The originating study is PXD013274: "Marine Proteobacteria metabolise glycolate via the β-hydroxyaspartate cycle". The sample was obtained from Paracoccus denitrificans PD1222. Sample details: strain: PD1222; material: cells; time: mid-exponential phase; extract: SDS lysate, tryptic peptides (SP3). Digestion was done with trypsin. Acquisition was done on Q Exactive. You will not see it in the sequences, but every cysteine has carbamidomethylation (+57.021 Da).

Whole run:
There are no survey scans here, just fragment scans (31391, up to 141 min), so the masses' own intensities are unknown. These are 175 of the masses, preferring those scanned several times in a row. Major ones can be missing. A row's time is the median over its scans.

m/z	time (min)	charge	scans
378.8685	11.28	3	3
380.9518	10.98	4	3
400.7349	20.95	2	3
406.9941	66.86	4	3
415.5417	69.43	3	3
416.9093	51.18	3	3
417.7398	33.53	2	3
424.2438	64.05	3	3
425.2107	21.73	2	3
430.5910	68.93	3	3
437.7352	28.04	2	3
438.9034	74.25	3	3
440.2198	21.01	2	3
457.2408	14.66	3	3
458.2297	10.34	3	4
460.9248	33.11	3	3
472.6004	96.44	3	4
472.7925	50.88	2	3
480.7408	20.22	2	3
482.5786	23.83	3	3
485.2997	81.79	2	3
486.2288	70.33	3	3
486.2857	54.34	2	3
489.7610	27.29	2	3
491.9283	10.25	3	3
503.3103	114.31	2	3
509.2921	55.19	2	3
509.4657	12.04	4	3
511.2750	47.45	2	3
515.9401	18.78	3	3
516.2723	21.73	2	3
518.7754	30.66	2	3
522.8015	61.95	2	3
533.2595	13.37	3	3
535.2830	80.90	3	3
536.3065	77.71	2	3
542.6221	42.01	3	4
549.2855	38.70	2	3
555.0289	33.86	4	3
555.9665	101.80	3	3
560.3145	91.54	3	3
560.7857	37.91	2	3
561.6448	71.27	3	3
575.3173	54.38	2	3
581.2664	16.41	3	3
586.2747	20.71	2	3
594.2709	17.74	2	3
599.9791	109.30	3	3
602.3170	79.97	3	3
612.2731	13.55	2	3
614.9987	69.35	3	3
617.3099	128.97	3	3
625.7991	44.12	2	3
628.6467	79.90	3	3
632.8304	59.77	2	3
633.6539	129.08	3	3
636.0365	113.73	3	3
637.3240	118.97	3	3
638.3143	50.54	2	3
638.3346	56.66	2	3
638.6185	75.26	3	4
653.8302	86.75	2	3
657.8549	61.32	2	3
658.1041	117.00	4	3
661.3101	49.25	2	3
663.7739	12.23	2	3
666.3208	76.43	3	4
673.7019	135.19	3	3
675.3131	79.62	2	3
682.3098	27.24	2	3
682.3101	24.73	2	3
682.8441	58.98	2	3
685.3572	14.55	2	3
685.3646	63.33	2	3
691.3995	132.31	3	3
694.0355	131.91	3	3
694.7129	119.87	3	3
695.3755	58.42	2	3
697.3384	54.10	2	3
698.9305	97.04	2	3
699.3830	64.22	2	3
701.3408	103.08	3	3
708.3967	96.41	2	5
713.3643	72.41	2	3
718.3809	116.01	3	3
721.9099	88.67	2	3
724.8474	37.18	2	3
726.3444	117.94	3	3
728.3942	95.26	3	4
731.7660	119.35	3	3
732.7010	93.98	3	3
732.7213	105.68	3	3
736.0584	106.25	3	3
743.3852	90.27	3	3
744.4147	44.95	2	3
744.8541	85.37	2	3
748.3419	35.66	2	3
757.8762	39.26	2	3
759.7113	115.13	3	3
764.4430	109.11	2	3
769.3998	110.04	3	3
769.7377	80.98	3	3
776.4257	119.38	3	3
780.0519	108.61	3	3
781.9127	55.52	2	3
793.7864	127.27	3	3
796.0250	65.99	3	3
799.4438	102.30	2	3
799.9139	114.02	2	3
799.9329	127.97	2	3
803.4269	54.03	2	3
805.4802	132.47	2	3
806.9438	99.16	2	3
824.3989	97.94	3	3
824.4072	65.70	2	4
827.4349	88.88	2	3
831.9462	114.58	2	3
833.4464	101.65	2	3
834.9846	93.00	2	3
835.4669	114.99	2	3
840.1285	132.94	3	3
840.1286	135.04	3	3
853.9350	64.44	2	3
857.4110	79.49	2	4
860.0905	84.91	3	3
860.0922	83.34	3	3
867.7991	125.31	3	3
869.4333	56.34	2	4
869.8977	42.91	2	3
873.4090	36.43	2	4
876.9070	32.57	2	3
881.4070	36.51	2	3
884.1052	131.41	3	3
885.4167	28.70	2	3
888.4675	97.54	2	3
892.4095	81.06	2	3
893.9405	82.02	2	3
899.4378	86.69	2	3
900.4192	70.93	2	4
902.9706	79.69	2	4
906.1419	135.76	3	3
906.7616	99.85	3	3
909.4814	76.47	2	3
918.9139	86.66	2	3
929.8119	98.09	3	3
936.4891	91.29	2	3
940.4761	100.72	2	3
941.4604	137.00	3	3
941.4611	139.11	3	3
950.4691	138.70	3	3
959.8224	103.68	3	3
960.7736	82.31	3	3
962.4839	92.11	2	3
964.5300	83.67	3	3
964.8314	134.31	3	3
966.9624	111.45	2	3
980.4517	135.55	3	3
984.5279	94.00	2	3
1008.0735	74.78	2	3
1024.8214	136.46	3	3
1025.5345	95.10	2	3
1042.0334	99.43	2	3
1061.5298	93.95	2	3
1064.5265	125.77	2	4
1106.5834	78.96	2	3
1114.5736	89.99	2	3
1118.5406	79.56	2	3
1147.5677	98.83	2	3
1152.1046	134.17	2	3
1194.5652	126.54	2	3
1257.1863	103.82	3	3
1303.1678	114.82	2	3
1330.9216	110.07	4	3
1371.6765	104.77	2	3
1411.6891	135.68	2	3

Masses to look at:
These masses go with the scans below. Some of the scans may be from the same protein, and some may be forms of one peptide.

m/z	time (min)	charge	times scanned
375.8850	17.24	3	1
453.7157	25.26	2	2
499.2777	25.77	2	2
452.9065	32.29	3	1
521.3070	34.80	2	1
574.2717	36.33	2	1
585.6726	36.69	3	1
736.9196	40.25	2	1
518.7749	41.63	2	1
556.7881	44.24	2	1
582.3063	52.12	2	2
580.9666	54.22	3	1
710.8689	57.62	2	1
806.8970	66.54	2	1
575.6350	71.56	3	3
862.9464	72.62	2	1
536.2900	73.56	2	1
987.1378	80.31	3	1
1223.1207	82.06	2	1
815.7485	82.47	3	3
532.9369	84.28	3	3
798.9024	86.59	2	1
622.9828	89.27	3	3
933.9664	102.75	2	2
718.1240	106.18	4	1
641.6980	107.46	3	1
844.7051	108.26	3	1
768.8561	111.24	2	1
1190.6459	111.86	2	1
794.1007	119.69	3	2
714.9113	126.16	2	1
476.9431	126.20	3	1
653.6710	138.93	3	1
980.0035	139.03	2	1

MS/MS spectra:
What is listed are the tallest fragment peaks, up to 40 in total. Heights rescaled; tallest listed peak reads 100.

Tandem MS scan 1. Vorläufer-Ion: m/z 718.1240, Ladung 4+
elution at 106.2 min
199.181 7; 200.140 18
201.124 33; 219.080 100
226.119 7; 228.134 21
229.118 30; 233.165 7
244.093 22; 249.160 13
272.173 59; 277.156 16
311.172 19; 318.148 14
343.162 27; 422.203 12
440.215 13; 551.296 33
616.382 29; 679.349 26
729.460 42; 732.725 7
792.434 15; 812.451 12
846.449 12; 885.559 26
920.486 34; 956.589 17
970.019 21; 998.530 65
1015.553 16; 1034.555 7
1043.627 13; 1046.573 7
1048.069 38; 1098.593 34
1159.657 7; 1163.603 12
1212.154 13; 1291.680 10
Best match: SMVENLTVGVSEGFKKELEIQGVGYR
Estimated confidence: secure, 99%
What each peak is: [(551.30, "y5"), (679.35, "y6"), (792.43, "y7"), (1034.56, "y9"), (1163.60, "y10"), (1291.68, "y11"), (812.45, "y14++"), (920.49, "y16++"), (970.02, "y17++"), (998.53, "y18++"), (1048.07, "y19++"), (1098.59, "y20++"), (732.73, "y20+++"), (1212.15, "y22++"), (219.08, "b2"), (318.15, "b3"), (200.14, "internal NL-CO"), (201.12, "internal TV"), (228.13, "internal NL"), (229.12, "internal VE"), (244.09, "internal EN"), (343.16, "internal VEN")]

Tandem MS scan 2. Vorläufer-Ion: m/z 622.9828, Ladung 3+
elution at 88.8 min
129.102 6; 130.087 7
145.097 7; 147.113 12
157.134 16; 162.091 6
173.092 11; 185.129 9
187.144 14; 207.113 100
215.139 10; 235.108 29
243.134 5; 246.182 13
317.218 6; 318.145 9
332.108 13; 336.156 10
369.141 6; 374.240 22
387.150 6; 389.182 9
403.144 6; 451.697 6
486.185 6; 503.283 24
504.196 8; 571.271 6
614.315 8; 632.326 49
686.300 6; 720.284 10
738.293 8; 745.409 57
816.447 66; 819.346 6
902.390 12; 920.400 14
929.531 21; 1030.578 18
Best match: SFTATDDVTLAIEEGAVK
Estimated confidence: secure, 99%
What each peak is: [(147.11, "y1"), (246.18, "y2"), (317.22, "y3"), (374.24, "y4"), (503.28, "y5"), (632.33, "y6"), (745.41, "y7"), (816.45, "y8"), (929.53, "y9"), (1030.58, "y10"), (235.11, "b2"), (336.16, "b3"), (738.29, "b7"), (129.10, "y1-H2O"), (130.09, "y1-NH3"), (614.32, "y6-H2O"), (318.15, "b3-H2O"), (389.18, "b4-H2O"), (720.28, "b7-H2O"), (819.35, "b8-H2O"), (920.40, "b9-H2O"), (207.11, "a2"), (145.10, "internal TA-CO"), (157.13, "internal LA-CO"), (173.09, "internal TA"), (185.13, "internal LA"), (187.14, "internal TL-CO"), (215.14, "internal TL"), (243.13, "internal IE"), (332.11, "internal TDD"), (387.15, "internal EEGA"), (403.14, "internal ATDD")]

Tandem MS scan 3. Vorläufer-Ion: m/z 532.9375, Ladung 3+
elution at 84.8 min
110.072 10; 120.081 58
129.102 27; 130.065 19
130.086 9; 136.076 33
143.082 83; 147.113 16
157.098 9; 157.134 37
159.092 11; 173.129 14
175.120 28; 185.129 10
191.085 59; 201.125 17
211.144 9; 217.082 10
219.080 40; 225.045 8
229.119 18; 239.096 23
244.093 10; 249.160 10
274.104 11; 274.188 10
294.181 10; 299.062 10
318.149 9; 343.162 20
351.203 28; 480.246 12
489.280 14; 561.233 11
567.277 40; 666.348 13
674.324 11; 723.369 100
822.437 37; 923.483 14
Best match: SMVENLTVGVSEGFK
Estimated confidence: secure, 99%
What each peak is: [(147.11, "y1"), (294.18, "y2"), (351.20, "y3"), (480.25, "y4"), (567.28, "y5"), (666.35, "y6"), (723.37, "y7"), (822.44, "y8"), (923.48, "y9"), (219.08, "b2"), (318.15, "b3"), (561.23, "b5"), (674.32, "b6"), (129.10, "y1-H2O"), (130.09, "y1-NH3"), (191.09, "a2"), (157.10, "internal VG"), (173.13, "internal TV-CO"), (201.13, "internal TV"), (217.08, "internal SE"), (229.12, "internal VE"), (244.09, "internal EN"), (274.10, "internal SEG"), (343.16, "internal VEN"), (120.08, "F immonium")]

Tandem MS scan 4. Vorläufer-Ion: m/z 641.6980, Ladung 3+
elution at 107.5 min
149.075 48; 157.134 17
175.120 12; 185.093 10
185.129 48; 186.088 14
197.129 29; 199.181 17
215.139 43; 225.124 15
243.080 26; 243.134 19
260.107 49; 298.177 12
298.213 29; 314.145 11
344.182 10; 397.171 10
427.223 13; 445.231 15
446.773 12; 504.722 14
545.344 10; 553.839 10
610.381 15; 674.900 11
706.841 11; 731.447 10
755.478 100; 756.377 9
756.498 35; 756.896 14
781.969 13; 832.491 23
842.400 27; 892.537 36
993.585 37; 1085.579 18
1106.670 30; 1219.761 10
Best match: MQTTLEILTHPLLASVR
Estimated confidence: secure, 99%
What each peak is: [(175.12, "y1"), (545.34, "y5"), (755.48, "y7"), (892.54, "y8"), (446.77, "y8++"), (993.59, "y9"), (1106.67, "y10"), (553.84, "y10++"), (1219.76, "y11"), (610.38, "y11++"), (674.90, "y12++"), (731.45, "y13++"), (781.97, "y14++"), (832.49, "y15++"), (260.11, "b2"), (243.08, "b2-NH3"), (157.13, "internal LA-CO"), (185.13, "internal LA"), (197.13, "internal TL-H2O"), (215.14, "internal TL"), (225.12, "internal LE-H2O"), (243.13, "internal LE"), (298.21, "internal LLA"), (344.18, "internal TLE"), (445.23, "internal TTLE")]

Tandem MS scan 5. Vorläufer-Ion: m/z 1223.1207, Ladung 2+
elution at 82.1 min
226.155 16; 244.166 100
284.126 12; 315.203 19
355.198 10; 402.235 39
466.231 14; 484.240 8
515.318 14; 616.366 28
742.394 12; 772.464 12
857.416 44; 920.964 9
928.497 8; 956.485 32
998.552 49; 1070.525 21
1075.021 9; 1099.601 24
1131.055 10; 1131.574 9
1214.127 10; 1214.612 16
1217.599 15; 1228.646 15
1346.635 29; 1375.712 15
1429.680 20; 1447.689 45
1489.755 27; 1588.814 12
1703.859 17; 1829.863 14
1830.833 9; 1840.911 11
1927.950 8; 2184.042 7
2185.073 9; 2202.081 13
Best match: LALGYSHDVNFETPEGVTISAPK
Estimated confidence: secure, 99%
What each peak is: [(244.17, "y2"), (315.20, "y3"), (402.24, "y4"), (515.32, "y5"), (616.37, "y6"), (772.46, "y8"), (998.55, "y10"), (1099.60, "y11"), (1228.65, "y12"), (1375.71, "y13"), (1489.76, "y14"), (1588.81, "y15"), (1703.86, "y16"), (1840.91, "y17"), (920.96, "y17++"), (1927.95, "y18"), (1131.06, "y21++"), (742.39, "b7"), (857.42, "b8"), (956.49, "b9"), (1070.53, "b10"), (1217.60, "b11"), (1346.64, "b12"), (1447.69, "b13"), (1829.86, "b17"), (2202.08, "b21"), (226.16, "y2-H2O"), (1429.68, "b13-H2O"), (2184.04, "b21-H2O"), (2185.07, "b21-NH3"), (1214.13, "precursor-H2O++"), (1214.61, "precursor-NH3++"), (284.13, "internal PEG"), (484.24, "internal PEGVT")]

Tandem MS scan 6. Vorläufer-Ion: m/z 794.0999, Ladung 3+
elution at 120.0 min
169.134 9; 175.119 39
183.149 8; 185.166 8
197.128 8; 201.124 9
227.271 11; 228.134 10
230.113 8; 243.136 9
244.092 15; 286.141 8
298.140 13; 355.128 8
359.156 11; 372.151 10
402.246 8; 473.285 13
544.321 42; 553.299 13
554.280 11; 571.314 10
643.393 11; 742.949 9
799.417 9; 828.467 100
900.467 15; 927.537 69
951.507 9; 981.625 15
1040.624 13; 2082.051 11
Best match: QTEIVVEGIDQQLVGQVAANIR
Estimated confidence: secure, 99%
What each peak is: [(175.12, "y1"), (402.25, "y3"), (473.29, "y4"), (544.32, "y5"), (643.39, "y6"), (828.47, "y8"), (927.54, "y9"), (1040.62, "y10"), (230.11, "b2"), (359.16, "b3"), (571.31, "b5"), (799.42, "b7"), (553.30, "b5-H2O"), (554.28, "b5-NH3"), (951.51, "b9-H2O"), (228.13, "internal QV"), (243.14, "internal EI"), (244.09, "internal DQ"), (286.14, "internal VEG"), (372.15, "internal DQQ")]

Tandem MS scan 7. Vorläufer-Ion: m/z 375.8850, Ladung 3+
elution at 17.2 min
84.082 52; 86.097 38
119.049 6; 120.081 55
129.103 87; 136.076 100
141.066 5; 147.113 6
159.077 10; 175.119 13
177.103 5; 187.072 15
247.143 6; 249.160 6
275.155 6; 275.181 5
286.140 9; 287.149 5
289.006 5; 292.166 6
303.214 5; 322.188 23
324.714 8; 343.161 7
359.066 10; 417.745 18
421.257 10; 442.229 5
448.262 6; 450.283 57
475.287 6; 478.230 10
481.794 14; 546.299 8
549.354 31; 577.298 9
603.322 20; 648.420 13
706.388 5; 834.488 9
Best match: YKGEVVFRK
Estimated confidence: secure, 99%
What each peak is: [(147.11, "y1"), (303.21, "y2"), (450.28, "y3"), (549.35, "y4"), (275.18, "y4++"), (648.42, "y5"), (324.71, "y5++"), (834.49, "y7"), (417.75, "y7++"), (481.79, "y8++"), (292.17, "b2"), (478.23, "b4"), (577.30, "b5"), (129.10, "y1-H2O"), (159.08, "internal GE-CO"), (187.07, "internal GE"), (247.14, "internal VF"), (286.14, "internal GEV"), (84.08, "K-NH3 immonium"), (120.08, "F immonium"), (136.08, "Y immonium")]

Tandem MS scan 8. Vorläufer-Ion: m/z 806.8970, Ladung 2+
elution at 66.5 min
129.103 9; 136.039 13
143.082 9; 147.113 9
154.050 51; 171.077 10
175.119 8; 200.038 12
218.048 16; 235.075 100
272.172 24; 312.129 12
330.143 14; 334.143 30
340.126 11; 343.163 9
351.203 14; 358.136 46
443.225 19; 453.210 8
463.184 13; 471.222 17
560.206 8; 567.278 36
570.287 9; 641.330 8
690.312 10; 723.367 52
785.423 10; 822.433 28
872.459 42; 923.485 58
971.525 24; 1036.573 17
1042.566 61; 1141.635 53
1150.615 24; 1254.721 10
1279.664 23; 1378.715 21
Compared with scan 3, this peptide measures about 15.99 Da heavier. Shared peaks include that scan's y1, y3, y5, y7, y8 and y9. Moved by the same mass: that scan's b2 to 235.08, b3 to 334.14, b6 to 690.31.
Best match: SM[+15.9949]VENLTVGVSEGFK
Estimated confidence: secure, 99%
What each peak is: [(147.11, "y1"), (351.20, "y3"), (567.28, "y5"), (723.37, "y7"), (822.43, "y8"), (923.49, "y9"), (1036.57, "y10"), (1150.62, "y11"), (1279.66, "y12"), (1378.72, "y13"), (235.08, "b2"), (334.14, "b3"), (463.18, "b4"), (690.31, "b6"), (129.10, "y1-H2O"), (171.08, "b2-CH4SO"), (560.21, "b5-NH3"), (343.16, "internal VEN")]

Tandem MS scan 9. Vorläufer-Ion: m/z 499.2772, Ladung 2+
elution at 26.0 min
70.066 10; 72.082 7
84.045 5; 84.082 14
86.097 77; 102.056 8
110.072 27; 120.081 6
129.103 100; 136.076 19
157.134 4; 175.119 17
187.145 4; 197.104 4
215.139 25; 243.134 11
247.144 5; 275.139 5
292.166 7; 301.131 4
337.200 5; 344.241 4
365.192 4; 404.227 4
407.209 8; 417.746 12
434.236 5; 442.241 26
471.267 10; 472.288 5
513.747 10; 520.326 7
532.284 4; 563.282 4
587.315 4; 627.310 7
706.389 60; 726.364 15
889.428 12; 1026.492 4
Relative to scan 7, this peptide measures about 128.09 Da lighter. The peaks in common include scan 7's b2. Moved by the same mass, divided by the ion's charge: that scan's y2 to 175.12 (y1 here), y5 to 520.33 (y4 here), y7 to 706.39 (y6 here), y8++ to 417.75 (y7++ here).
Best match: YKGEVVFR
Estimated confidence: secure, 99%
What each peak is: [(175.12, "y1"), (520.33, "y4"), (706.39, "y6"), (417.75, "y7++"), (292.17, "b2"), (404.23, "y3-NH3"), (275.14, "b2-NH3"), (72.08, "V immonium"), (84.05, "E-H2O immonium"), (84.08, "K-NH3 immonium"), (102.06, "E immonium"), (120.08, "F immonium"), (136.08, "Y immonium")]

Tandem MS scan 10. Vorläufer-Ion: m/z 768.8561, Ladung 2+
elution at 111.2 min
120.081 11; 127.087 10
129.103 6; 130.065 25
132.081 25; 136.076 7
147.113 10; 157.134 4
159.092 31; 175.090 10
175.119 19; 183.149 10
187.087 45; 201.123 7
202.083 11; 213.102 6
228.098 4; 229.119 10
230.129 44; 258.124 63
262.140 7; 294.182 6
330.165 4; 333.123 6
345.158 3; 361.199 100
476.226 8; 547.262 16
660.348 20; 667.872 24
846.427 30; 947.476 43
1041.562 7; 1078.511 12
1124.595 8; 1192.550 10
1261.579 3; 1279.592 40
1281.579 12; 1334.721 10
Best match: AWSNMTWLADWR
Estimated confidence: secure, 99%
What each peak is: [(175.12, "y1"), (361.20, "y2"), (476.23, "y3"), (547.26, "y4"), (660.35, "y5"), (846.43, "y6"), (947.48, "y7"), (1078.51, "y8"), (1192.55, "y9"), (1279.59, "y10"), (258.12, "b2"), (345.16, "b3"), (1261.58, "y10-H2O"), (230.13, "a2"), (202.08, "internal SN"), (333.12, "internal SNM"), (159.09, "W immonium")]

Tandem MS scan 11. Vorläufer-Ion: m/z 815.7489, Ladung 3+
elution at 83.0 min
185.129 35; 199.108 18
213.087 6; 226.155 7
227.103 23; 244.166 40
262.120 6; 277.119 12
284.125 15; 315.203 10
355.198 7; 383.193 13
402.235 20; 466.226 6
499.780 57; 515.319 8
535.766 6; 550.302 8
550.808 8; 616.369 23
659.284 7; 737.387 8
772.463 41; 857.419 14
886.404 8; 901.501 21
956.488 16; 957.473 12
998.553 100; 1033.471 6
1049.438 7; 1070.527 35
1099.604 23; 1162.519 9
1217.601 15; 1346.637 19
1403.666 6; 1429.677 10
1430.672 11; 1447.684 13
The same neutral mass as scan 5, at another charge. The peaks in common include scan 5's y2, y3, y4, y5, y6, y8, y10 and y11.
Best match: LALGYSHDVNFETPEGVTISAPK
Estimated confidence: secure, 99%
What each peak is: [(244.17, "y2"), (315.20, "y3"), (402.24, "y4"), (515.32, "y5"), (616.37, "y6"), (772.46, "y8"), (901.50, "y9"), (998.55, "y10"), (499.78, "y10++"), (1099.60, "y11"), (550.30, "y11++"), (185.13, "b2"), (857.42, "b8"), (956.49, "b9"), (1070.53, "b10"), (535.77, "b10++"), (1217.60, "b11"), (1346.64, "b12"), (1447.68, "b13"), (226.16, "y2-H2O"), (1429.68, "b13-H2O"), (1430.67, "b13-NH3"), (199.11, "internal TP"), (227.10, "internal PE"), (262.12, "internal NF"), (277.12, "internal FE"), (284.13, "internal PEG"), (383.19, "internal PEGV"), (550.81, "y11++ isotope")]

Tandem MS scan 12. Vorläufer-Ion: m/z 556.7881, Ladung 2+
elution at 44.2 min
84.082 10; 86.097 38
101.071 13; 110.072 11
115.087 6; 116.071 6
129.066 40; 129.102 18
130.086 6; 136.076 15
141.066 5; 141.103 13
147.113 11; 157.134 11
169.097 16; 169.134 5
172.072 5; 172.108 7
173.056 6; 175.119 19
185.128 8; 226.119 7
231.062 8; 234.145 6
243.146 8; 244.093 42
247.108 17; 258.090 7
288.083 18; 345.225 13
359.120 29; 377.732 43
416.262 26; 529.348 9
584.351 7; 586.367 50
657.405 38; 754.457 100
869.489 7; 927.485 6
Best match: AGDDPAGLAGIR
Estimated confidence: secure, 99%
What each peak is: [(175.12, "y1"), (345.23, "y3"), (416.26, "y4"), (529.35, "y5"), (586.37, "y6"), (657.41, "y7"), (754.46, "y8"), (377.73, "y8++"), (869.49, "y9"), (129.07, "b2"), (244.09, "b3"), (359.12, "b4"), (101.07, "a2"), (141.10, "internal PA-CO"), (157.13, "internal LA-CO"), (169.10, "internal PA"), (173.06, "internal GD"), (185.13, "internal LA"), (226.12, "internal PAG"), (231.06, "internal DD"), (288.08, "internal GDD"), (86.10, "L/I immonium")]

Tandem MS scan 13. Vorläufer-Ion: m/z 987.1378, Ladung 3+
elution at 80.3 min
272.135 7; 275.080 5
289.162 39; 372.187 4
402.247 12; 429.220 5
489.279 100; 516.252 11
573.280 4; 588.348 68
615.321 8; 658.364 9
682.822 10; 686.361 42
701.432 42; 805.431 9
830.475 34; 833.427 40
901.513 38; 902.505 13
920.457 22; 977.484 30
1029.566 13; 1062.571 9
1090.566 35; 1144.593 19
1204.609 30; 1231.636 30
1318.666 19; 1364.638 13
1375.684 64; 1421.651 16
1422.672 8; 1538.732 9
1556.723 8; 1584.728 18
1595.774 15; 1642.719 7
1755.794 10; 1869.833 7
Best match: RGGASSGLFSGLNCGYGSSDQAEIVSINR
Estimated confidence: secure, 99%
What each peak is: [(289.16, "y2"), (402.25, "y3"), (489.28, "y4"), (588.35, "y5"), (701.43, "y6"), (830.48, "y7"), (901.51, "y8"), (1029.57, "y9"), (1144.59, "y10"), (1231.64, "y11"), (1318.67, "y12"), (1375.68, "y13"), (1538.73, "y14"), (1595.77, "y15"), (1755.79, "y16"), (1869.83, "y17"), (429.22, "b5"), (516.25, "b6"), (573.28, "b7"), (686.36, "b8"), (833.43, "b9"), (920.46, "b10"), (977.48, "b11"), (1090.57, "b12"), (1204.61, "b13"), (1364.64, "b14"), (682.82, "b14++"), (1421.65, "b15"), (1584.73, "b16"), (272.14, "y2-NH3"), (658.36, "a8"), (805.43, "a9"), (1062.57, "a12"), (1556.72, "a16"), (275.08, "internal NC"), (372.19, "internal SGLN")]

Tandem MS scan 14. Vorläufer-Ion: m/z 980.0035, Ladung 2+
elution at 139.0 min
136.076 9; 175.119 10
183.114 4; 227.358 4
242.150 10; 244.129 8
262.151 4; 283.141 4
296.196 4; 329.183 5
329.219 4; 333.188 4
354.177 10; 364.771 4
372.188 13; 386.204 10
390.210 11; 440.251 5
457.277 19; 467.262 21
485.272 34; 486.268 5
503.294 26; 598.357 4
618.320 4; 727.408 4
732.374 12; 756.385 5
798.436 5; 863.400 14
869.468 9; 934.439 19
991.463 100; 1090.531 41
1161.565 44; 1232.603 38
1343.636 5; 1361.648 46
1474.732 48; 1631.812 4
Best match: GALSGVIEAAVGAMNDLGASR
Estimated confidence: secure, 99%
What each peak is: [(175.12, "y1"), (262.15, "y2"), (333.19, "y3"), (390.21, "y4"), (503.29, "y5"), (618.32, "y6"), (863.40, "y8"), (934.44, "y9"), (991.46, "y10"), (1090.53, "y11"), (1161.57, "y12"), (1232.60, "y13"), (1361.65, "y14"), (1474.73, "y15"), (242.15, "b3"), (329.18, "b4"), (386.20, "b5"), (485.27, "b6"), (598.36, "b7"), (798.44, "b9"), (869.47, "b10"), (486.27, "y5-NH3"), (1343.64, "y14-H2O"), (467.26, "b6-H2O"), (457.28, "a6"), (244.13, "internal SGV")]

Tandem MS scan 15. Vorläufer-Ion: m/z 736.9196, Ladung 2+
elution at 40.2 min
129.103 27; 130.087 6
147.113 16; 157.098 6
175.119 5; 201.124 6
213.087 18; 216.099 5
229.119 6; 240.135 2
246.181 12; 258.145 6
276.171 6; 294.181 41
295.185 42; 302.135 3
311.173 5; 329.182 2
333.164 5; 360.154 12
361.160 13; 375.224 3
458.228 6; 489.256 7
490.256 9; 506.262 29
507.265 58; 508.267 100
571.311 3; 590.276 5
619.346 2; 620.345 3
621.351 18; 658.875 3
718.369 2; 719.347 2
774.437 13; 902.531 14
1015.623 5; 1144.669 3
Best match: GVTAEIKGQTIEVK
Estimated confidence: secure, 99%
What each peak is: [(147.11, "y1"), (246.18, "y2"), (375.22, "y3"), (774.44, "y7"), (902.53, "y8"), (1015.62, "y9"), (1144.67, "y10"), (658.88, "y12++"), (157.10, "b2"), (258.15, "b3"), (329.18, "b4"), (458.23, "b5"), (571.31, "b6"), (130.09, "y1-NH3"), (240.14, "b3-H2O"), (311.17, "b4-H2O"), (129.10, "a2"), (302.14, "internal TAE")]

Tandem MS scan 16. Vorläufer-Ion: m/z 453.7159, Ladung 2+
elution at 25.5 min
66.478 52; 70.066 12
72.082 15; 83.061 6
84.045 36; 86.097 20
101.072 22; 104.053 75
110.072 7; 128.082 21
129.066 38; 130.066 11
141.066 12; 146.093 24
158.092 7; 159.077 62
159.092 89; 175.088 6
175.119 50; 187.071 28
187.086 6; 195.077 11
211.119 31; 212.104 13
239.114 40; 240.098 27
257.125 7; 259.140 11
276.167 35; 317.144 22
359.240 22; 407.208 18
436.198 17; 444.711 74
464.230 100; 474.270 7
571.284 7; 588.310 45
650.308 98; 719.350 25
Best match: QQWGMTR
Estimated confidence: secure, 99%
What each peak is: [(175.12, "y1"), (276.17, "y2"), (407.21, "y3"), (464.23, "y4"), (650.31, "y5"), (257.13, "b2"), (158.09, "y1-NH3"), (259.14, "y2-NH3"), (317.14, "y5-NH3++"), (239.11, "b2-H2O"), (240.10, "b2-NH3"), (101.07, "a1"), (444.71, "precursor-H2O++"), (84.05, "Q-NH3 immonium"), (104.05, "M immonium"), (159.09, "W immonium")]

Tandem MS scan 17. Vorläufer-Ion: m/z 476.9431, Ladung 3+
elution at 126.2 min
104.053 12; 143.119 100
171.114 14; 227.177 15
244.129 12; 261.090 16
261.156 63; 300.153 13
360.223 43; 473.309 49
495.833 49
Best match: GIMEIADIILVNK
Estimated confidence: probable, 90%
What each peak is: [(261.16, "y2"), (360.22, "y3"), (473.31, "y4"), (171.11, "b2"), (244.13, "y2-NH3"), (143.12, "a2"), (227.18, "internal II"), (261.09, "internal ME"), (300.15, "internal IAD"), (104.05, "M immonium")]

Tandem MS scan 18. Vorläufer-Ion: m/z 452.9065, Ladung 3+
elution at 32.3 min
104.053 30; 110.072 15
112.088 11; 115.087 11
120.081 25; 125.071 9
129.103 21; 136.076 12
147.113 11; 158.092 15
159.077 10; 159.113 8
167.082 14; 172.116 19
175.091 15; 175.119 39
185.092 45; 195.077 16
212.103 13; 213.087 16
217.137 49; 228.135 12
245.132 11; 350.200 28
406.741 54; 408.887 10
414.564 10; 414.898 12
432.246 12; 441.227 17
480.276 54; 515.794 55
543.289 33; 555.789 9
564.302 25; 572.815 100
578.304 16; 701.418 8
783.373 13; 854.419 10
Best match: DPNAFIRPSPSR
Estimated confidence: secure, 99%
What each peak is: [(175.12, "y1"), (543.29, "y5"), (350.20, "y6++"), (406.74, "y7++"), (480.28, "y8++"), (515.79, "y9++"), (572.82, "y10++"), (414.56, "y11+++"), (213.09, "b2"), (158.09, "y1-NH3"), (564.30, "y10-NH3++"), (195.08, "b2-H2O"), (185.09, "a2"), (212.10, "internal PN"), (112.09, "R-NH3 immonium"), (120.08, "F immonium"), (414.90, "y11+++ isotope")]

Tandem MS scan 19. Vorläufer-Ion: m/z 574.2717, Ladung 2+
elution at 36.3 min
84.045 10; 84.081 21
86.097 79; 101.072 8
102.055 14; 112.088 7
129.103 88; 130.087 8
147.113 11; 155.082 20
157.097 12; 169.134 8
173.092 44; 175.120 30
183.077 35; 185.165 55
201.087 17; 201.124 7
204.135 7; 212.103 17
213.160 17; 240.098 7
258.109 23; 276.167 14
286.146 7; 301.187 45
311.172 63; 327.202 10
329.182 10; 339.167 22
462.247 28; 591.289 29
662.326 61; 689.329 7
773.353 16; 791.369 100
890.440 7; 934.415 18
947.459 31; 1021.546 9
Best match: EAGVEAEWTR
Estimated confidence: secure, 99%
What each peak is: [(175.12, "y1"), (276.17, "y2"), (462.25, "y3"), (591.29, "y4"), (662.33, "y5"), (791.37, "y6"), (890.44, "y7"), (947.46, "y8"), (201.09, "b2"), (258.11, "b3"), (773.35, "y6-H2O"), (183.08, "b2-H2O"), (240.10, "b3-H2O"), (339.17, "b4-H2O"), (102.06, "a1"), (173.09, "a2"), (129.10, "internal GV-CO"), (157.10, "internal GV"), (84.05, "E-H2O immonium"), (112.09, "R-NH3 immonium")]

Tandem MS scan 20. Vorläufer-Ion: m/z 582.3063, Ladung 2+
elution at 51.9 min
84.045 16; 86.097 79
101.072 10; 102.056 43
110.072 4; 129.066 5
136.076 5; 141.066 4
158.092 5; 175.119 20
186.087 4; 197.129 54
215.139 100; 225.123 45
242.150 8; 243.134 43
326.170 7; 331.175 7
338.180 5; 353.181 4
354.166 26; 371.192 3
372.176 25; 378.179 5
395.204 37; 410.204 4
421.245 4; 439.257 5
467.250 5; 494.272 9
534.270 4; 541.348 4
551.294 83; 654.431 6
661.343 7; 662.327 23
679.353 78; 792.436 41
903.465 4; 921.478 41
Against scan 1, the neutral mass is about 1705.87 Da lighter. Recurring here: scan 1's y5, y6 and y7.
Best match: ELEIQGVGYR
Estimated confidence: secure, 99%
What each peak is: [(175.12, "y1"), (338.18, "y2"), (395.20, "y3"), (494.27, "y4"), (551.29, "y5"), (679.35, "y6"), (792.44, "y7"), (921.48, "y8"), (243.13, "b2"), (372.18, "b3"), (158.09, "y1-NH3"), (378.18, "y3-NH3"), (534.27, "y5-NH3"), (662.33, "y6-NH3"), (903.47, "y8-H2O"), (225.12, "b2-H2O"), (354.17, "b3-H2O"), (467.25, "b4-H2O"), (102.06, "a1"), (215.14, "a2"), (186.09, "internal QG"), (242.15, "internal IQ"), (353.18, "internal EIQ-H2O"), (371.19, "internal EIQ"), (84.05, "E-H2O immonium"), (86.10, "L/I immonium"), (101.07, "Q immonium"), (136.08, "Y immonium")]

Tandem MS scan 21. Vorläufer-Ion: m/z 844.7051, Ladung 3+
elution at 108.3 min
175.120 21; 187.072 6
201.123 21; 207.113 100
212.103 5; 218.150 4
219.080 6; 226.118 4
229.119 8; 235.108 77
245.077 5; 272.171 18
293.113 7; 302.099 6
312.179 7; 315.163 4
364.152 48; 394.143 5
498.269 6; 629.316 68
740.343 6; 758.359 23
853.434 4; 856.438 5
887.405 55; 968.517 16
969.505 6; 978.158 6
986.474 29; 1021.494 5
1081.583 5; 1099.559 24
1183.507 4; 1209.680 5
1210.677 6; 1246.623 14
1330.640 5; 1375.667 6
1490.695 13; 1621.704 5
Best match: AYEVGEDFMDEFLVEEPGYHR
Estimated confidence: secure, 99%
What each peak is: [(175.12, "y1"), (312.18, "y2"), (629.32, "y5"), (315.16, "y5++"), (758.36, "y6"), (887.41, "y7"), (986.47, "y8"), (1099.56, "y9"), (1246.62, "y10"), (1375.67, "y11"), (1490.70, "y12"), (235.11, "b2"), (364.15, "b3"), (740.34, "y6-H2O"), (207.11, "a2"), (187.07, "internal GE"), (201.12, "internal EV-CO"), (229.12, "internal EV"), (245.08, "internal ED"), (293.11, "internal YE"), (302.10, "internal GED"), (394.14, "internal DFM")]

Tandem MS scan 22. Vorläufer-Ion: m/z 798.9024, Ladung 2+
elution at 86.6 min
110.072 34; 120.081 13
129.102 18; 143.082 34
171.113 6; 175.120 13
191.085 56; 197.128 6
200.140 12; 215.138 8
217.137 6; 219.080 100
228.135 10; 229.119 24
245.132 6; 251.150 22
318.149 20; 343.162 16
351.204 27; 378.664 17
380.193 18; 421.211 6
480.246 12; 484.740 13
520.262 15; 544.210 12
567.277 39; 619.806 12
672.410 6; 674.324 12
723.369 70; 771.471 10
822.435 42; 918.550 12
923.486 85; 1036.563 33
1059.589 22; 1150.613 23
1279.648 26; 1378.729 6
The same neutral mass as scan 3, at another charge, but 2 min later. Shared peaks include scan 3's b3, b6, y3, y4, y5, y7, y8 and y9.
Best match: SMVENLTVGVSEGFK
Estimated confidence: secure, 99%
What each peak is: [(351.20, "y3"), (480.25, "y4"), (567.28, "y5"), (723.37, "y7"), (822.44, "y8"), (923.49, "y9"), (1036.56, "y10"), (1150.61, "y11"), (1279.65, "y12"), (1378.73, "y13"), (219.08, "b2"), (318.15, "b3"), (674.32, "b6"), (129.10, "y1-H2O"), (544.21, "b5-NH3"), (191.09, "a2"), (197.13, "internal LT-H2O"), (200.14, "internal NL-CO"), (215.14, "internal LT"), (228.14, "internal NL"), (229.12, "internal VE"), (343.16, "internal VEN"), (120.08, "F immonium")]

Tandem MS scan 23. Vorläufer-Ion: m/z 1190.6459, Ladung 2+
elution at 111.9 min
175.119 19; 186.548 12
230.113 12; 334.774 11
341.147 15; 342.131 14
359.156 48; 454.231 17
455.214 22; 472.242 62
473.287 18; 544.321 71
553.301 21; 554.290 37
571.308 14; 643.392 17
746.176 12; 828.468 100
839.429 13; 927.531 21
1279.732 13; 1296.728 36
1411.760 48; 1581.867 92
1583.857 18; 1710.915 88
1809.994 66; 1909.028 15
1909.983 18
The same neutral mass as scan 6, in a different charge state, but 8 min earlier. The peaks in common include scan 6's b3, b5, y1, y4, y5, y6, y8 and y9.
Best match: QTEIVVEGIDQQLVGQVAANIR
Estimated confidence: secure, 99%
What each peak is: [(175.12, "y1"), (473.29, "y4"), (544.32, "y5"), (643.39, "y6"), (828.47, "y8"), (927.53, "y9"), (1296.73, "y12"), (1411.76, "y13"), (1581.87, "y15"), (1710.92, "y16"), (1809.99, "y17"), (1909.03, "y18"), (230.11, "b2"), (359.16, "b3"), (472.24, "b4"), (571.31, "b5"), (341.15, "b3-H2O"), (342.13, "b3-NH3"), (454.23, "b4-H2O"), (455.21, "b4-NH3"), (553.30, "b5-H2O"), (554.29, "b5-NH3")]

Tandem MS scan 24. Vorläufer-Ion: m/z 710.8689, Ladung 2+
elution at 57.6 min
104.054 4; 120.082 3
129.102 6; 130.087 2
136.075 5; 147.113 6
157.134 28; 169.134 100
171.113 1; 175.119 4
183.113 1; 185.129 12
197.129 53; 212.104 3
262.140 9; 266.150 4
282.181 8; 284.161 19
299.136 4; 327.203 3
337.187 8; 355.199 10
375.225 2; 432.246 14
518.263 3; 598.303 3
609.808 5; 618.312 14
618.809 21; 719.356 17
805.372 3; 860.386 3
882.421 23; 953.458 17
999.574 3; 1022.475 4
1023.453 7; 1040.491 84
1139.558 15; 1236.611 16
Best match: ALPVSAYTGEGLDK
Estimated confidence: secure, 99%
What each peak is: [(147.11, "y1"), (262.14, "y2"), (375.23, "y3"), (432.25, "y4"), (618.31, "y6"), (719.36, "y7"), (882.42, "y8"), (953.46, "y9"), (1040.49, "y10"), (1139.56, "y11"), (1236.61, "y12"), (618.81, "y12++"), (185.13, "b2"), (282.18, "b3"), (129.10, "y1-H2O"), (130.09, "y1-NH3"), (1022.48, "y10-H2O"), (609.81, "y12-H2O++"), (157.13, "a2"), (169.13, "internal PV-CO"), (171.11, "internal GL"), (197.13, "internal PV"), (266.15, "internal PVS-H2O"), (284.16, "internal PVS"), (355.20, "internal PVSA"), (518.26, "internal PVSAY"), (136.08, "Y immonium")]

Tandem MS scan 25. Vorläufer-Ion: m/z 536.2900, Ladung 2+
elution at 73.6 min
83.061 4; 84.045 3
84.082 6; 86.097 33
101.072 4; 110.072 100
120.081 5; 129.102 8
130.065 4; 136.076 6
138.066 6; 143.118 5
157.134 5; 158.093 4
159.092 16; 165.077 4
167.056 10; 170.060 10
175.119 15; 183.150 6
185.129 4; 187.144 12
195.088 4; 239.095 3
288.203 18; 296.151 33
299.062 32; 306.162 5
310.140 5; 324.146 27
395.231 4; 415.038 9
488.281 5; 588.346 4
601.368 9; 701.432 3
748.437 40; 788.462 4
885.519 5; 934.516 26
Best match: HWFLAELR
Estimated confidence: secure, 99%
What each peak is: [(175.12, "y1"), (288.20, "y2"), (488.28, "y4"), (601.37, "y5"), (748.44, "y6"), (934.52, "y7"), (324.15, "b2"), (158.09, "y1-NH3"), (296.15, "a2"), (157.13, "internal LA-CO"), (185.13, "internal LA"), (84.05, "E-H2O immonium"), (86.10, "L/I immonium"), (110.07, "H immonium"), (120.08, "F immonium"), (159.09, "W immonium")]

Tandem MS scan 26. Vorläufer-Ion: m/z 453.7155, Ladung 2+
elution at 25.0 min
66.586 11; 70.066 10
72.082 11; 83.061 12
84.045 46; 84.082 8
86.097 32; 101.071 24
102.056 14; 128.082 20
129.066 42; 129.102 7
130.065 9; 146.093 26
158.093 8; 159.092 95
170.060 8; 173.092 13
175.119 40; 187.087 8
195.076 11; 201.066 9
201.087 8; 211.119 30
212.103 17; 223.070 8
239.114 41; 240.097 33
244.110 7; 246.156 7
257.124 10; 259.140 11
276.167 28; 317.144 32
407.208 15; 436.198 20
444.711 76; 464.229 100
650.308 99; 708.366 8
The same precursor as scan 16. Shared peaks include scan 16's b2, y1, y2, y3, y4 and y5.
Best match: QQWGMTR
Estimated confidence: secure, 99%
What each peak is: [(175.12, "y1"), (276.17, "y2"), (407.21, "y3"), (464.23, "y4"), (650.31, "y5"), (257.12, "b2"), (158.09, "y1-NH3"), (259.14, "y2-NH3"), (317.14, "y5-NH3++"), (239.11, "b2-H2O"), (240.10, "b2-NH3"), (101.07, "a1"), (444.71, "precursor-H2O++"), (244.11, "internal WG"), (84.05, "Q-NH3 immonium"), (159.09, "W immonium")]

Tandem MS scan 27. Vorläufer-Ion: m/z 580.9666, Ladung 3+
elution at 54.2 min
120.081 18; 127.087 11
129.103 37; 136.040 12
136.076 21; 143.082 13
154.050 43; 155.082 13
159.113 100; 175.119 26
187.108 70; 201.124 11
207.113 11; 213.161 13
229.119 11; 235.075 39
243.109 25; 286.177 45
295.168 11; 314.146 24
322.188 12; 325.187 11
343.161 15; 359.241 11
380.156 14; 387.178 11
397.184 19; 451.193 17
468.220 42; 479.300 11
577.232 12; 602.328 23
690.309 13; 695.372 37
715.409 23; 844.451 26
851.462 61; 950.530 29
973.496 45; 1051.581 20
Against scan 8, this peptide measures about 128.10 Da heavier. Shared peaks include scan 8's b2 and b6. Moved by the same mass: scan 8's y3 to 479.30 (y4 here), y5 to 695.37 (y6 here), y7 to 851.46 (y8 here), y8 to 950.53 (y9 here), y9 to 1051.58 (y10 here).
Best match: SM[+15.9949]VENLTVGVSEGFKK
Estimated confidence: probable, 90%
What each peak is: [(479.30, "y4"), (695.37, "y6"), (851.46, "y8"), (950.53, "y9"), (1051.58, "y10"), (235.08, "b2"), (577.23, "b5"), (690.31, "b6"), (129.10, "y1-H2O"), (343.16, "internal VEN"), (120.08, "F immonium")]

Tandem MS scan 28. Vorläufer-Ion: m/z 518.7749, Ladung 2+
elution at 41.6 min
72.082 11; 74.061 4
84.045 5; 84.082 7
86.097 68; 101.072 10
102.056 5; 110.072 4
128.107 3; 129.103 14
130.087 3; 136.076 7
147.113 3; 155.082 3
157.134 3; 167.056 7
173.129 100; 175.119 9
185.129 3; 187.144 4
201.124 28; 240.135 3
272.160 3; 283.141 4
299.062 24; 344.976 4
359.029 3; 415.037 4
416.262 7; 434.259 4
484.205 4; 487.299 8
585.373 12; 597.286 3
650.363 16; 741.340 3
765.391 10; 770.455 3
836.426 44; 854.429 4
Best match: TVADYAGALR
Estimated confidence: secure, 99%
What each peak is: [(175.12, "y1"), (416.26, "y4"), (487.30, "y5"), (650.36, "y6"), (765.39, "y7"), (836.43, "y8"), (201.12, "b2"), (272.16, "b3"), (74.06, "a1"), (173.13, "a2"), (157.13, "internal AL-CO"), (185.13, "internal AL"), (72.08, "V immonium"), (86.10, "L/I immonium"), (136.08, "Y immonium")]

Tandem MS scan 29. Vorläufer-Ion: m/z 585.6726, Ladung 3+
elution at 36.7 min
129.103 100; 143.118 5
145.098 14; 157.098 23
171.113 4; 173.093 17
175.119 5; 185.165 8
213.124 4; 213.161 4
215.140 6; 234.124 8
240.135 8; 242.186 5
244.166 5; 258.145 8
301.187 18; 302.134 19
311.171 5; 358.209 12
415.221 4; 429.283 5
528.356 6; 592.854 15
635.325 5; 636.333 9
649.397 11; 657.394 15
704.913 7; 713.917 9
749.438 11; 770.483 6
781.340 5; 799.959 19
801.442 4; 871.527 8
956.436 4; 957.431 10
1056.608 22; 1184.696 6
Against scan 15, this peptide measures about 282.17 Da heavier. The peaks in common include that scan's b2 and b3. Moved by the same mass: scan 15's y1 to 429.28 (y4 here), y2 to 528.36 (y5 here), y3 to 657.39 (y6 here), y7 to 1056.61 (y10 here), y8 to 1184.70 (y11 here).
Best match: GVTAEIKGQTIEVKGPK
Estimated confidence: secure, 99%
What each peak is: [(244.17, "y2"), (301.19, "y3"), (429.28, "y4"), (528.36, "y5"), (657.39, "y6"), (770.48, "y7"), (871.53, "y8"), (1056.61, "y10"), (1184.70, "y11"), (592.85, "y11++"), (649.40, "y12++"), (713.92, "y13++"), (749.44, "y14++"), (799.96, "y15++"), (157.10, "b2"), (258.15, "b3"), (704.91, "y13-H2O++"), (240.14, "b3-H2O"), (311.17, "b4-H2O"), (129.10, "a2"), (145.10, "internal TA-CO"), (173.09, "internal TA"), (215.14, "internal TI"), (242.19, "internal IK"), (302.13, "internal TAE"), (415.22, "internal TAEI")]

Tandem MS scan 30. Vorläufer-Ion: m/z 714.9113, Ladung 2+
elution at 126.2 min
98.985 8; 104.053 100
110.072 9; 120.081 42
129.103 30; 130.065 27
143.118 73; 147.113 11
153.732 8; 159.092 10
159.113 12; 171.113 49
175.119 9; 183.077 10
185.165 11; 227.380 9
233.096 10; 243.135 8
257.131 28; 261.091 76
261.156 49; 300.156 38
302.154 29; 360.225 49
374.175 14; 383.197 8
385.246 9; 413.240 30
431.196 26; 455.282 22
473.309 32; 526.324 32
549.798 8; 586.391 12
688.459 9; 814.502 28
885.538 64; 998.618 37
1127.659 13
Same neutral mass as scan 17, at another charge and at about the same time. Recurring here: scan 17's b2, y2, y3 and y4.
Best match: GIMEIADIILVNK
Estimated confidence: secure, 99%
What each peak is: [(147.11, "y1"), (261.16, "y2"), (360.23, "y3"), (473.31, "y4"), (586.39, "y5"), (814.50, "y7"), (885.54, "y8"), (998.62, "y9"), (1127.66, "y10"), (171.11, "b2"), (302.15, "b3"), (431.20, "b4"), (129.10, "y1-H2O"), (143.12, "a2"), (233.10, "internal ME-CO"), (243.14, "internal EI"), (261.09, "internal ME"), (300.16, "internal IAD"), (374.18, "internal IME"), (413.24, "internal IADI"), (104.05, "M immonium")]

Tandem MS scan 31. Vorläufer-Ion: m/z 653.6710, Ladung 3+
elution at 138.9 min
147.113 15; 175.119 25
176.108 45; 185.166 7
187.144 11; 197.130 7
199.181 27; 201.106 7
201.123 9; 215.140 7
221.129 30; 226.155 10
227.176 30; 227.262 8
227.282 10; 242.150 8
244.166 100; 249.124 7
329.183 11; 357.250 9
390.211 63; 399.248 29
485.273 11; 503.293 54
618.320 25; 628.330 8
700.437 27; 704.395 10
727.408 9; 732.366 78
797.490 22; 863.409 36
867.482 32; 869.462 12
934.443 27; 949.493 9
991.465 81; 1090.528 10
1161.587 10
Same neutral mass as scan 14, in a different charge state and at about the same time. The peaks in common include scan 14's y4, y5, y6, y8, y9, y10, y11 and y12.
Best match: GALSGVIEAAVGAMNDLGASR
Estimated confidence: secure, 99%
What each peak is: [(175.12, "y1"), (390.21, "y4"), (503.29, "y5"), (618.32, "y6"), (732.37, "y7"), (863.41, "y8"), (934.44, "y9"), (991.47, "y10"), (1090.53, "y11"), (1161.59, "y12"), (242.15, "b3"), (329.18, "b4"), (485.27, "b6"), (727.41, "b8"), (869.46, "b10"), (201.12, "internal LS")]

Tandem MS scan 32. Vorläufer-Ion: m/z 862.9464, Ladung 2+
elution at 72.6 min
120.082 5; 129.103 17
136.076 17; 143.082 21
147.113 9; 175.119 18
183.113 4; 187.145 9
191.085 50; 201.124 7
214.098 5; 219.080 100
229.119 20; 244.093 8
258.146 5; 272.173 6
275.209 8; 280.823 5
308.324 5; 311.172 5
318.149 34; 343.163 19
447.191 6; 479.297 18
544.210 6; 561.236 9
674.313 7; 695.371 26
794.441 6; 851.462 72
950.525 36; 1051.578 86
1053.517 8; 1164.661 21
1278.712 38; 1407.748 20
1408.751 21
Relative to scan 27, this peptide measures about 16.00 Da lighter. Shared peaks include that scan's y4, y6, y8, y9 and y10. Moved by the same mass: that scan's b2 to 219.08, b5 to 561.24, b6 to 674.31.
Best match: SMVENLTVGVSEGFKK
Estimated confidence: secure, 99%
What each peak is: [(147.11, "y1"), (275.21, "y2"), (479.30, "y4"), (695.37, "y6"), (794.44, "y7"), (851.46, "y8"), (950.53, "y9"), (1051.58, "y10"), (1164.66, "y11"), (1278.71, "y12"), (1407.75, "y13"), (219.08, "b2"), (318.15, "b3"), (447.19, "b4"), (561.24, "b5"), (674.31, "b6"), (129.10, "y1-H2O"), (544.21, "b5-NH3"), (191.09, "a2"), (183.11, "internal TV-H2O"), (201.12, "internal TV"), (229.12, "internal VE"), (244.09, "internal EN"), (258.15, "internal TVG"), (343.16, "internal VEN"), (120.08, "F immonium"), (1408.75, "y13 isotope")]

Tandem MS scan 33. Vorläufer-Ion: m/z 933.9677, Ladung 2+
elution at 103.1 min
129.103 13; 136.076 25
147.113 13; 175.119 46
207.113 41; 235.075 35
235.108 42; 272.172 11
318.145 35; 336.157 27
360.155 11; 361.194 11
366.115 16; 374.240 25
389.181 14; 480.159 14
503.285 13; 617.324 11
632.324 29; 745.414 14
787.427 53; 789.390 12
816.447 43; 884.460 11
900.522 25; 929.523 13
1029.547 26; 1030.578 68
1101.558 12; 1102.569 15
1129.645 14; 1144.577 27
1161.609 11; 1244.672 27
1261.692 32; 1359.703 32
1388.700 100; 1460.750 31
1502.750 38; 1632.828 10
Same neutral mass as scan 2, at another charge, but 14 min later. Shared peaks include that scan's y1, y4, y5, y6, y7, y8, y9 and y10.
Best match: SFTATDDVTLAIEEGAVK
Estimated confidence: secure, 99%
What each peak is: [(147.11, "y1"), (374.24, "y4"), (503.29, "y5"), (632.32, "y6"), (745.41, "y7"), (816.45, "y8"), (929.52, "y9"), (1030.58, "y10"), (1129.65, "y11"), (1244.67, "y12"), (1359.70, "y13"), (1460.75, "y14"), (1632.83, "y16"), (235.11, "b2"), (336.16, "b3"), (129.10, "y1-H2O"), (318.15, "b3-H2O"), (389.18, "b4-H2O"), (207.11, "a2")]
Probably mixed in: M[+15.9949]SMNPFDEIAVEEAIR, charge 2, m/z 934.44; its peaks: y1 175.12, b2 235.08, b3 366.12, b4 480.16, y5 617.32, y7 787.43, y12 1388.70, y13 1502.75

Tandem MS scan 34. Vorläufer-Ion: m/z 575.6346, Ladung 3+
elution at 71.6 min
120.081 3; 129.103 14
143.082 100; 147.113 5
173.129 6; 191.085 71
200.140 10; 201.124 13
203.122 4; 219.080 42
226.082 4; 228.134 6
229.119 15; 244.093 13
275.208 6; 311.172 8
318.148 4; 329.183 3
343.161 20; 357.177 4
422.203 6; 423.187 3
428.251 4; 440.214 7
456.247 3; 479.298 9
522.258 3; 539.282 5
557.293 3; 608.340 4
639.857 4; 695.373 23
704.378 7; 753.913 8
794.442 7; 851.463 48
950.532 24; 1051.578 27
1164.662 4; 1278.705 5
The same neutral mass as scan 32, in a different charge state. Shared peaks include scan 32's y4, y6, y7, y8, y9, y10, y11 and y12.
Best match: SMVENLTVGVSEGFKK
Estimated confidence: secure, 99%
What each peak is: [(147.11, "y1"), (275.21, "y2"), (479.30, "y4"), (608.34, "y5"), (695.37, "y6"), (794.44, "y7"), (851.46, "y8"), (950.53, "y9"), (1051.58, "y10"), (1164.66, "y11"), (1278.71, "y12"), (639.86, "y12++"), (704.38, "y13++"), (753.91, "y14++"), (219.08, "b2"), (318.15, "b3"), (129.10, "y1-H2O"), (191.09, "a2"), (173.13, "internal TV-CO"), (200.14, "internal NL-CO"), (201.12, "internal TV"), (226.08, "internal EN-H2O"), (228.13, "internal NL"), (229.12, "internal VE"), (244.09, "internal EN"), (311.17, "internal NLT-H2O"), (329.18, "internal NLT"), (343.16, "internal VEN"), (357.18, "internal ENL"), (428.25, "internal NLTV"), (456.25, "internal VENL"), (120.08, "F immonium")]

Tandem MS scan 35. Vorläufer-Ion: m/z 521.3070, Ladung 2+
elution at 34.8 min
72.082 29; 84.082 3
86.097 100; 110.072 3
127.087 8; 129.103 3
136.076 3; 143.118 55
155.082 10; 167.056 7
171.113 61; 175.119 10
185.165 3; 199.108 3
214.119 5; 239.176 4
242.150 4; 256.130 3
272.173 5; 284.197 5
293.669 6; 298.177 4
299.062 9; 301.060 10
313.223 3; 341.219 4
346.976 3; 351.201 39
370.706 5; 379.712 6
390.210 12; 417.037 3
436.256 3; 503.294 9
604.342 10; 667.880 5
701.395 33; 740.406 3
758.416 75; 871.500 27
Best match: AVIGPTISQR
Estimated confidence: secure, 99%
What each peak is: [(175.12, "y1"), (390.21, "y3"), (503.29, "y4"), (604.34, "y5"), (701.40, "y6"), (351.20, "y6++"), (758.42, "y7"), (379.71, "y7++"), (871.50, "y8"), (436.26, "y8++"), (171.11, "b2"), (284.20, "b3"), (341.22, "b4"), (293.67, "y5-H2O++"), (740.41, "y7-H2O"), (370.71, "y7-H2O++"), (143.12, "a2"), (313.22, "a4"), (127.09, "internal GP-CO"), (155.08, "internal GP"), (199.11, "internal PT"), (256.13, "internal GPT"), (72.08, "V immonium"), (86.10, "L/I immonium")]

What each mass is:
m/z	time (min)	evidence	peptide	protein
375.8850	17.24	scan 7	YKGEVVFRK	rplF
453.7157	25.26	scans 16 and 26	QQWGMTR	rplF
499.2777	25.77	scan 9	YKGEVVFR	rplF
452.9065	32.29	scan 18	DPNAFIRPSPSR	LAO/AO transport system ATPase (A1B4S4)
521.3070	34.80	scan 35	AVIGPTISQR	Purine nucleoside phosphorylase (A1B459)
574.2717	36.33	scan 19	EAGVEAEWTR	Purine nucleoside phosphorylase (A1B459)
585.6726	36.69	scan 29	GVTAEIKGQTIEVKGPK	rplF
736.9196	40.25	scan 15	GVTAEIKGQTIEVK	rplF
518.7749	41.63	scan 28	TVADYAGALR	LAO/AO transport system ATPase (A1B4S4)
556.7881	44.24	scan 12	AGDDPAGLAGIR	Purine nucleoside phosphorylase (A1B459)
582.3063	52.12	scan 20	ELEIQGVGYR	rplF
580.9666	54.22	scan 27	SM[+15.9949]VENLTVGVSEGFKK	rplF
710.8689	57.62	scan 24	ALPVSAYTGEGLDK	LAO/AO transport system ATPase (A1B4S4)
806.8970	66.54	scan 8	SM[+15.9949]VENLTVGVSEGFK	rplF
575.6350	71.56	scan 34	SMVENLTVGVSEGFKK	rplF
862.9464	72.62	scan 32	SMVENLTVGVSEGFKK	rplF
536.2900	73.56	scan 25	HWFLAELR	LAO/AO transport system ATPase (A1B4S4)
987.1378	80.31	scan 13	RGGASSGLFSGLNCGYGSSDQAEIVSINR	Purine nucleoside phosphorylase (A1B459)
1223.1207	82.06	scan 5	LALGYSHDVNFETPEGVTISAPK	rplF
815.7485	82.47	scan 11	LALGYSHDVNFETPEGVTISAPK	rplF
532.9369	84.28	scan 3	SMVENLTVGVSEGFK	rplF
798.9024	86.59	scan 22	SMVENLTVGVSEGFK	rplF
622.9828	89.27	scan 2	SFTATDDVTLAIEEGAVK	rplF
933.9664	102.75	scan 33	SFTATDDVTLAIEEGAVK	rplF
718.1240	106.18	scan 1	SMVENLTVGVSEGFKKELEIQGVGYR	rplF
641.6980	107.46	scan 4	MQTTLEILTHPLLASVR	Purine nucleoside phosphorylase (A1B459)
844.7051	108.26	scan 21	AYEVGEDFMDEFLVEEPGYHR	Purine nucleoside phosphorylase (A1B459)
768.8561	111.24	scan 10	AWSNMTWLADWR	LAO/AO transport system ATPase (A1B4S4)
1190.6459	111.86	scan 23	QTEIVVEGIDQQLVGQVAANIR	rplF
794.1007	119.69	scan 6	QTEIVVEGIDQQLVGQVAANIR	rplF
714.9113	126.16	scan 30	GIMEIADIILVNK	LAO/AO transport system ATPase (A1B4S4)
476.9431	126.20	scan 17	GIMEIADIILVNK	LAO/AO transport system ATPase (A1B4S4)
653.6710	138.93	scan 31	GALSGVIEAAVGAMNDLGASR	Purine nucleoside phosphorylase (A1B459)
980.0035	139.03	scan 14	GALSGVIEAAVGAMNDLGASR	Purine nucleoside phosphorylase (A1B459)

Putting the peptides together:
- Scans 1, 2, 3, 5, 6, 7, 8, 9, 11, 15, 16, 20, 22, 23, 26, 27, 29, 32, 33 and 34: 12 peptides of Large ribosomal subunit protein uL6 (rplF, A1B042). These scans cover residues 14-30, 34-51, 63-95, 105-149 and 164-172 of its 177 residues.
- Scans 4, 12, 13, 14, 19, 21, 31 and 35: 7 peptides of Purine nucleoside phosphorylase (Pden_2211, A1B459). These scans cover residues 1-17, 24-52, 82-93, 135-155, 158-188 and 212-221 of its 254 residues.
- Scans 10, 17, 18, 24, 25, 28 and 30: 6 peptides of LAO/AO transport system ATPase (Pden_2431, A1B4S4). These scans cover residues 106-117, 181-193, 205-214, 229-254 and 270-277 of its 337 residues.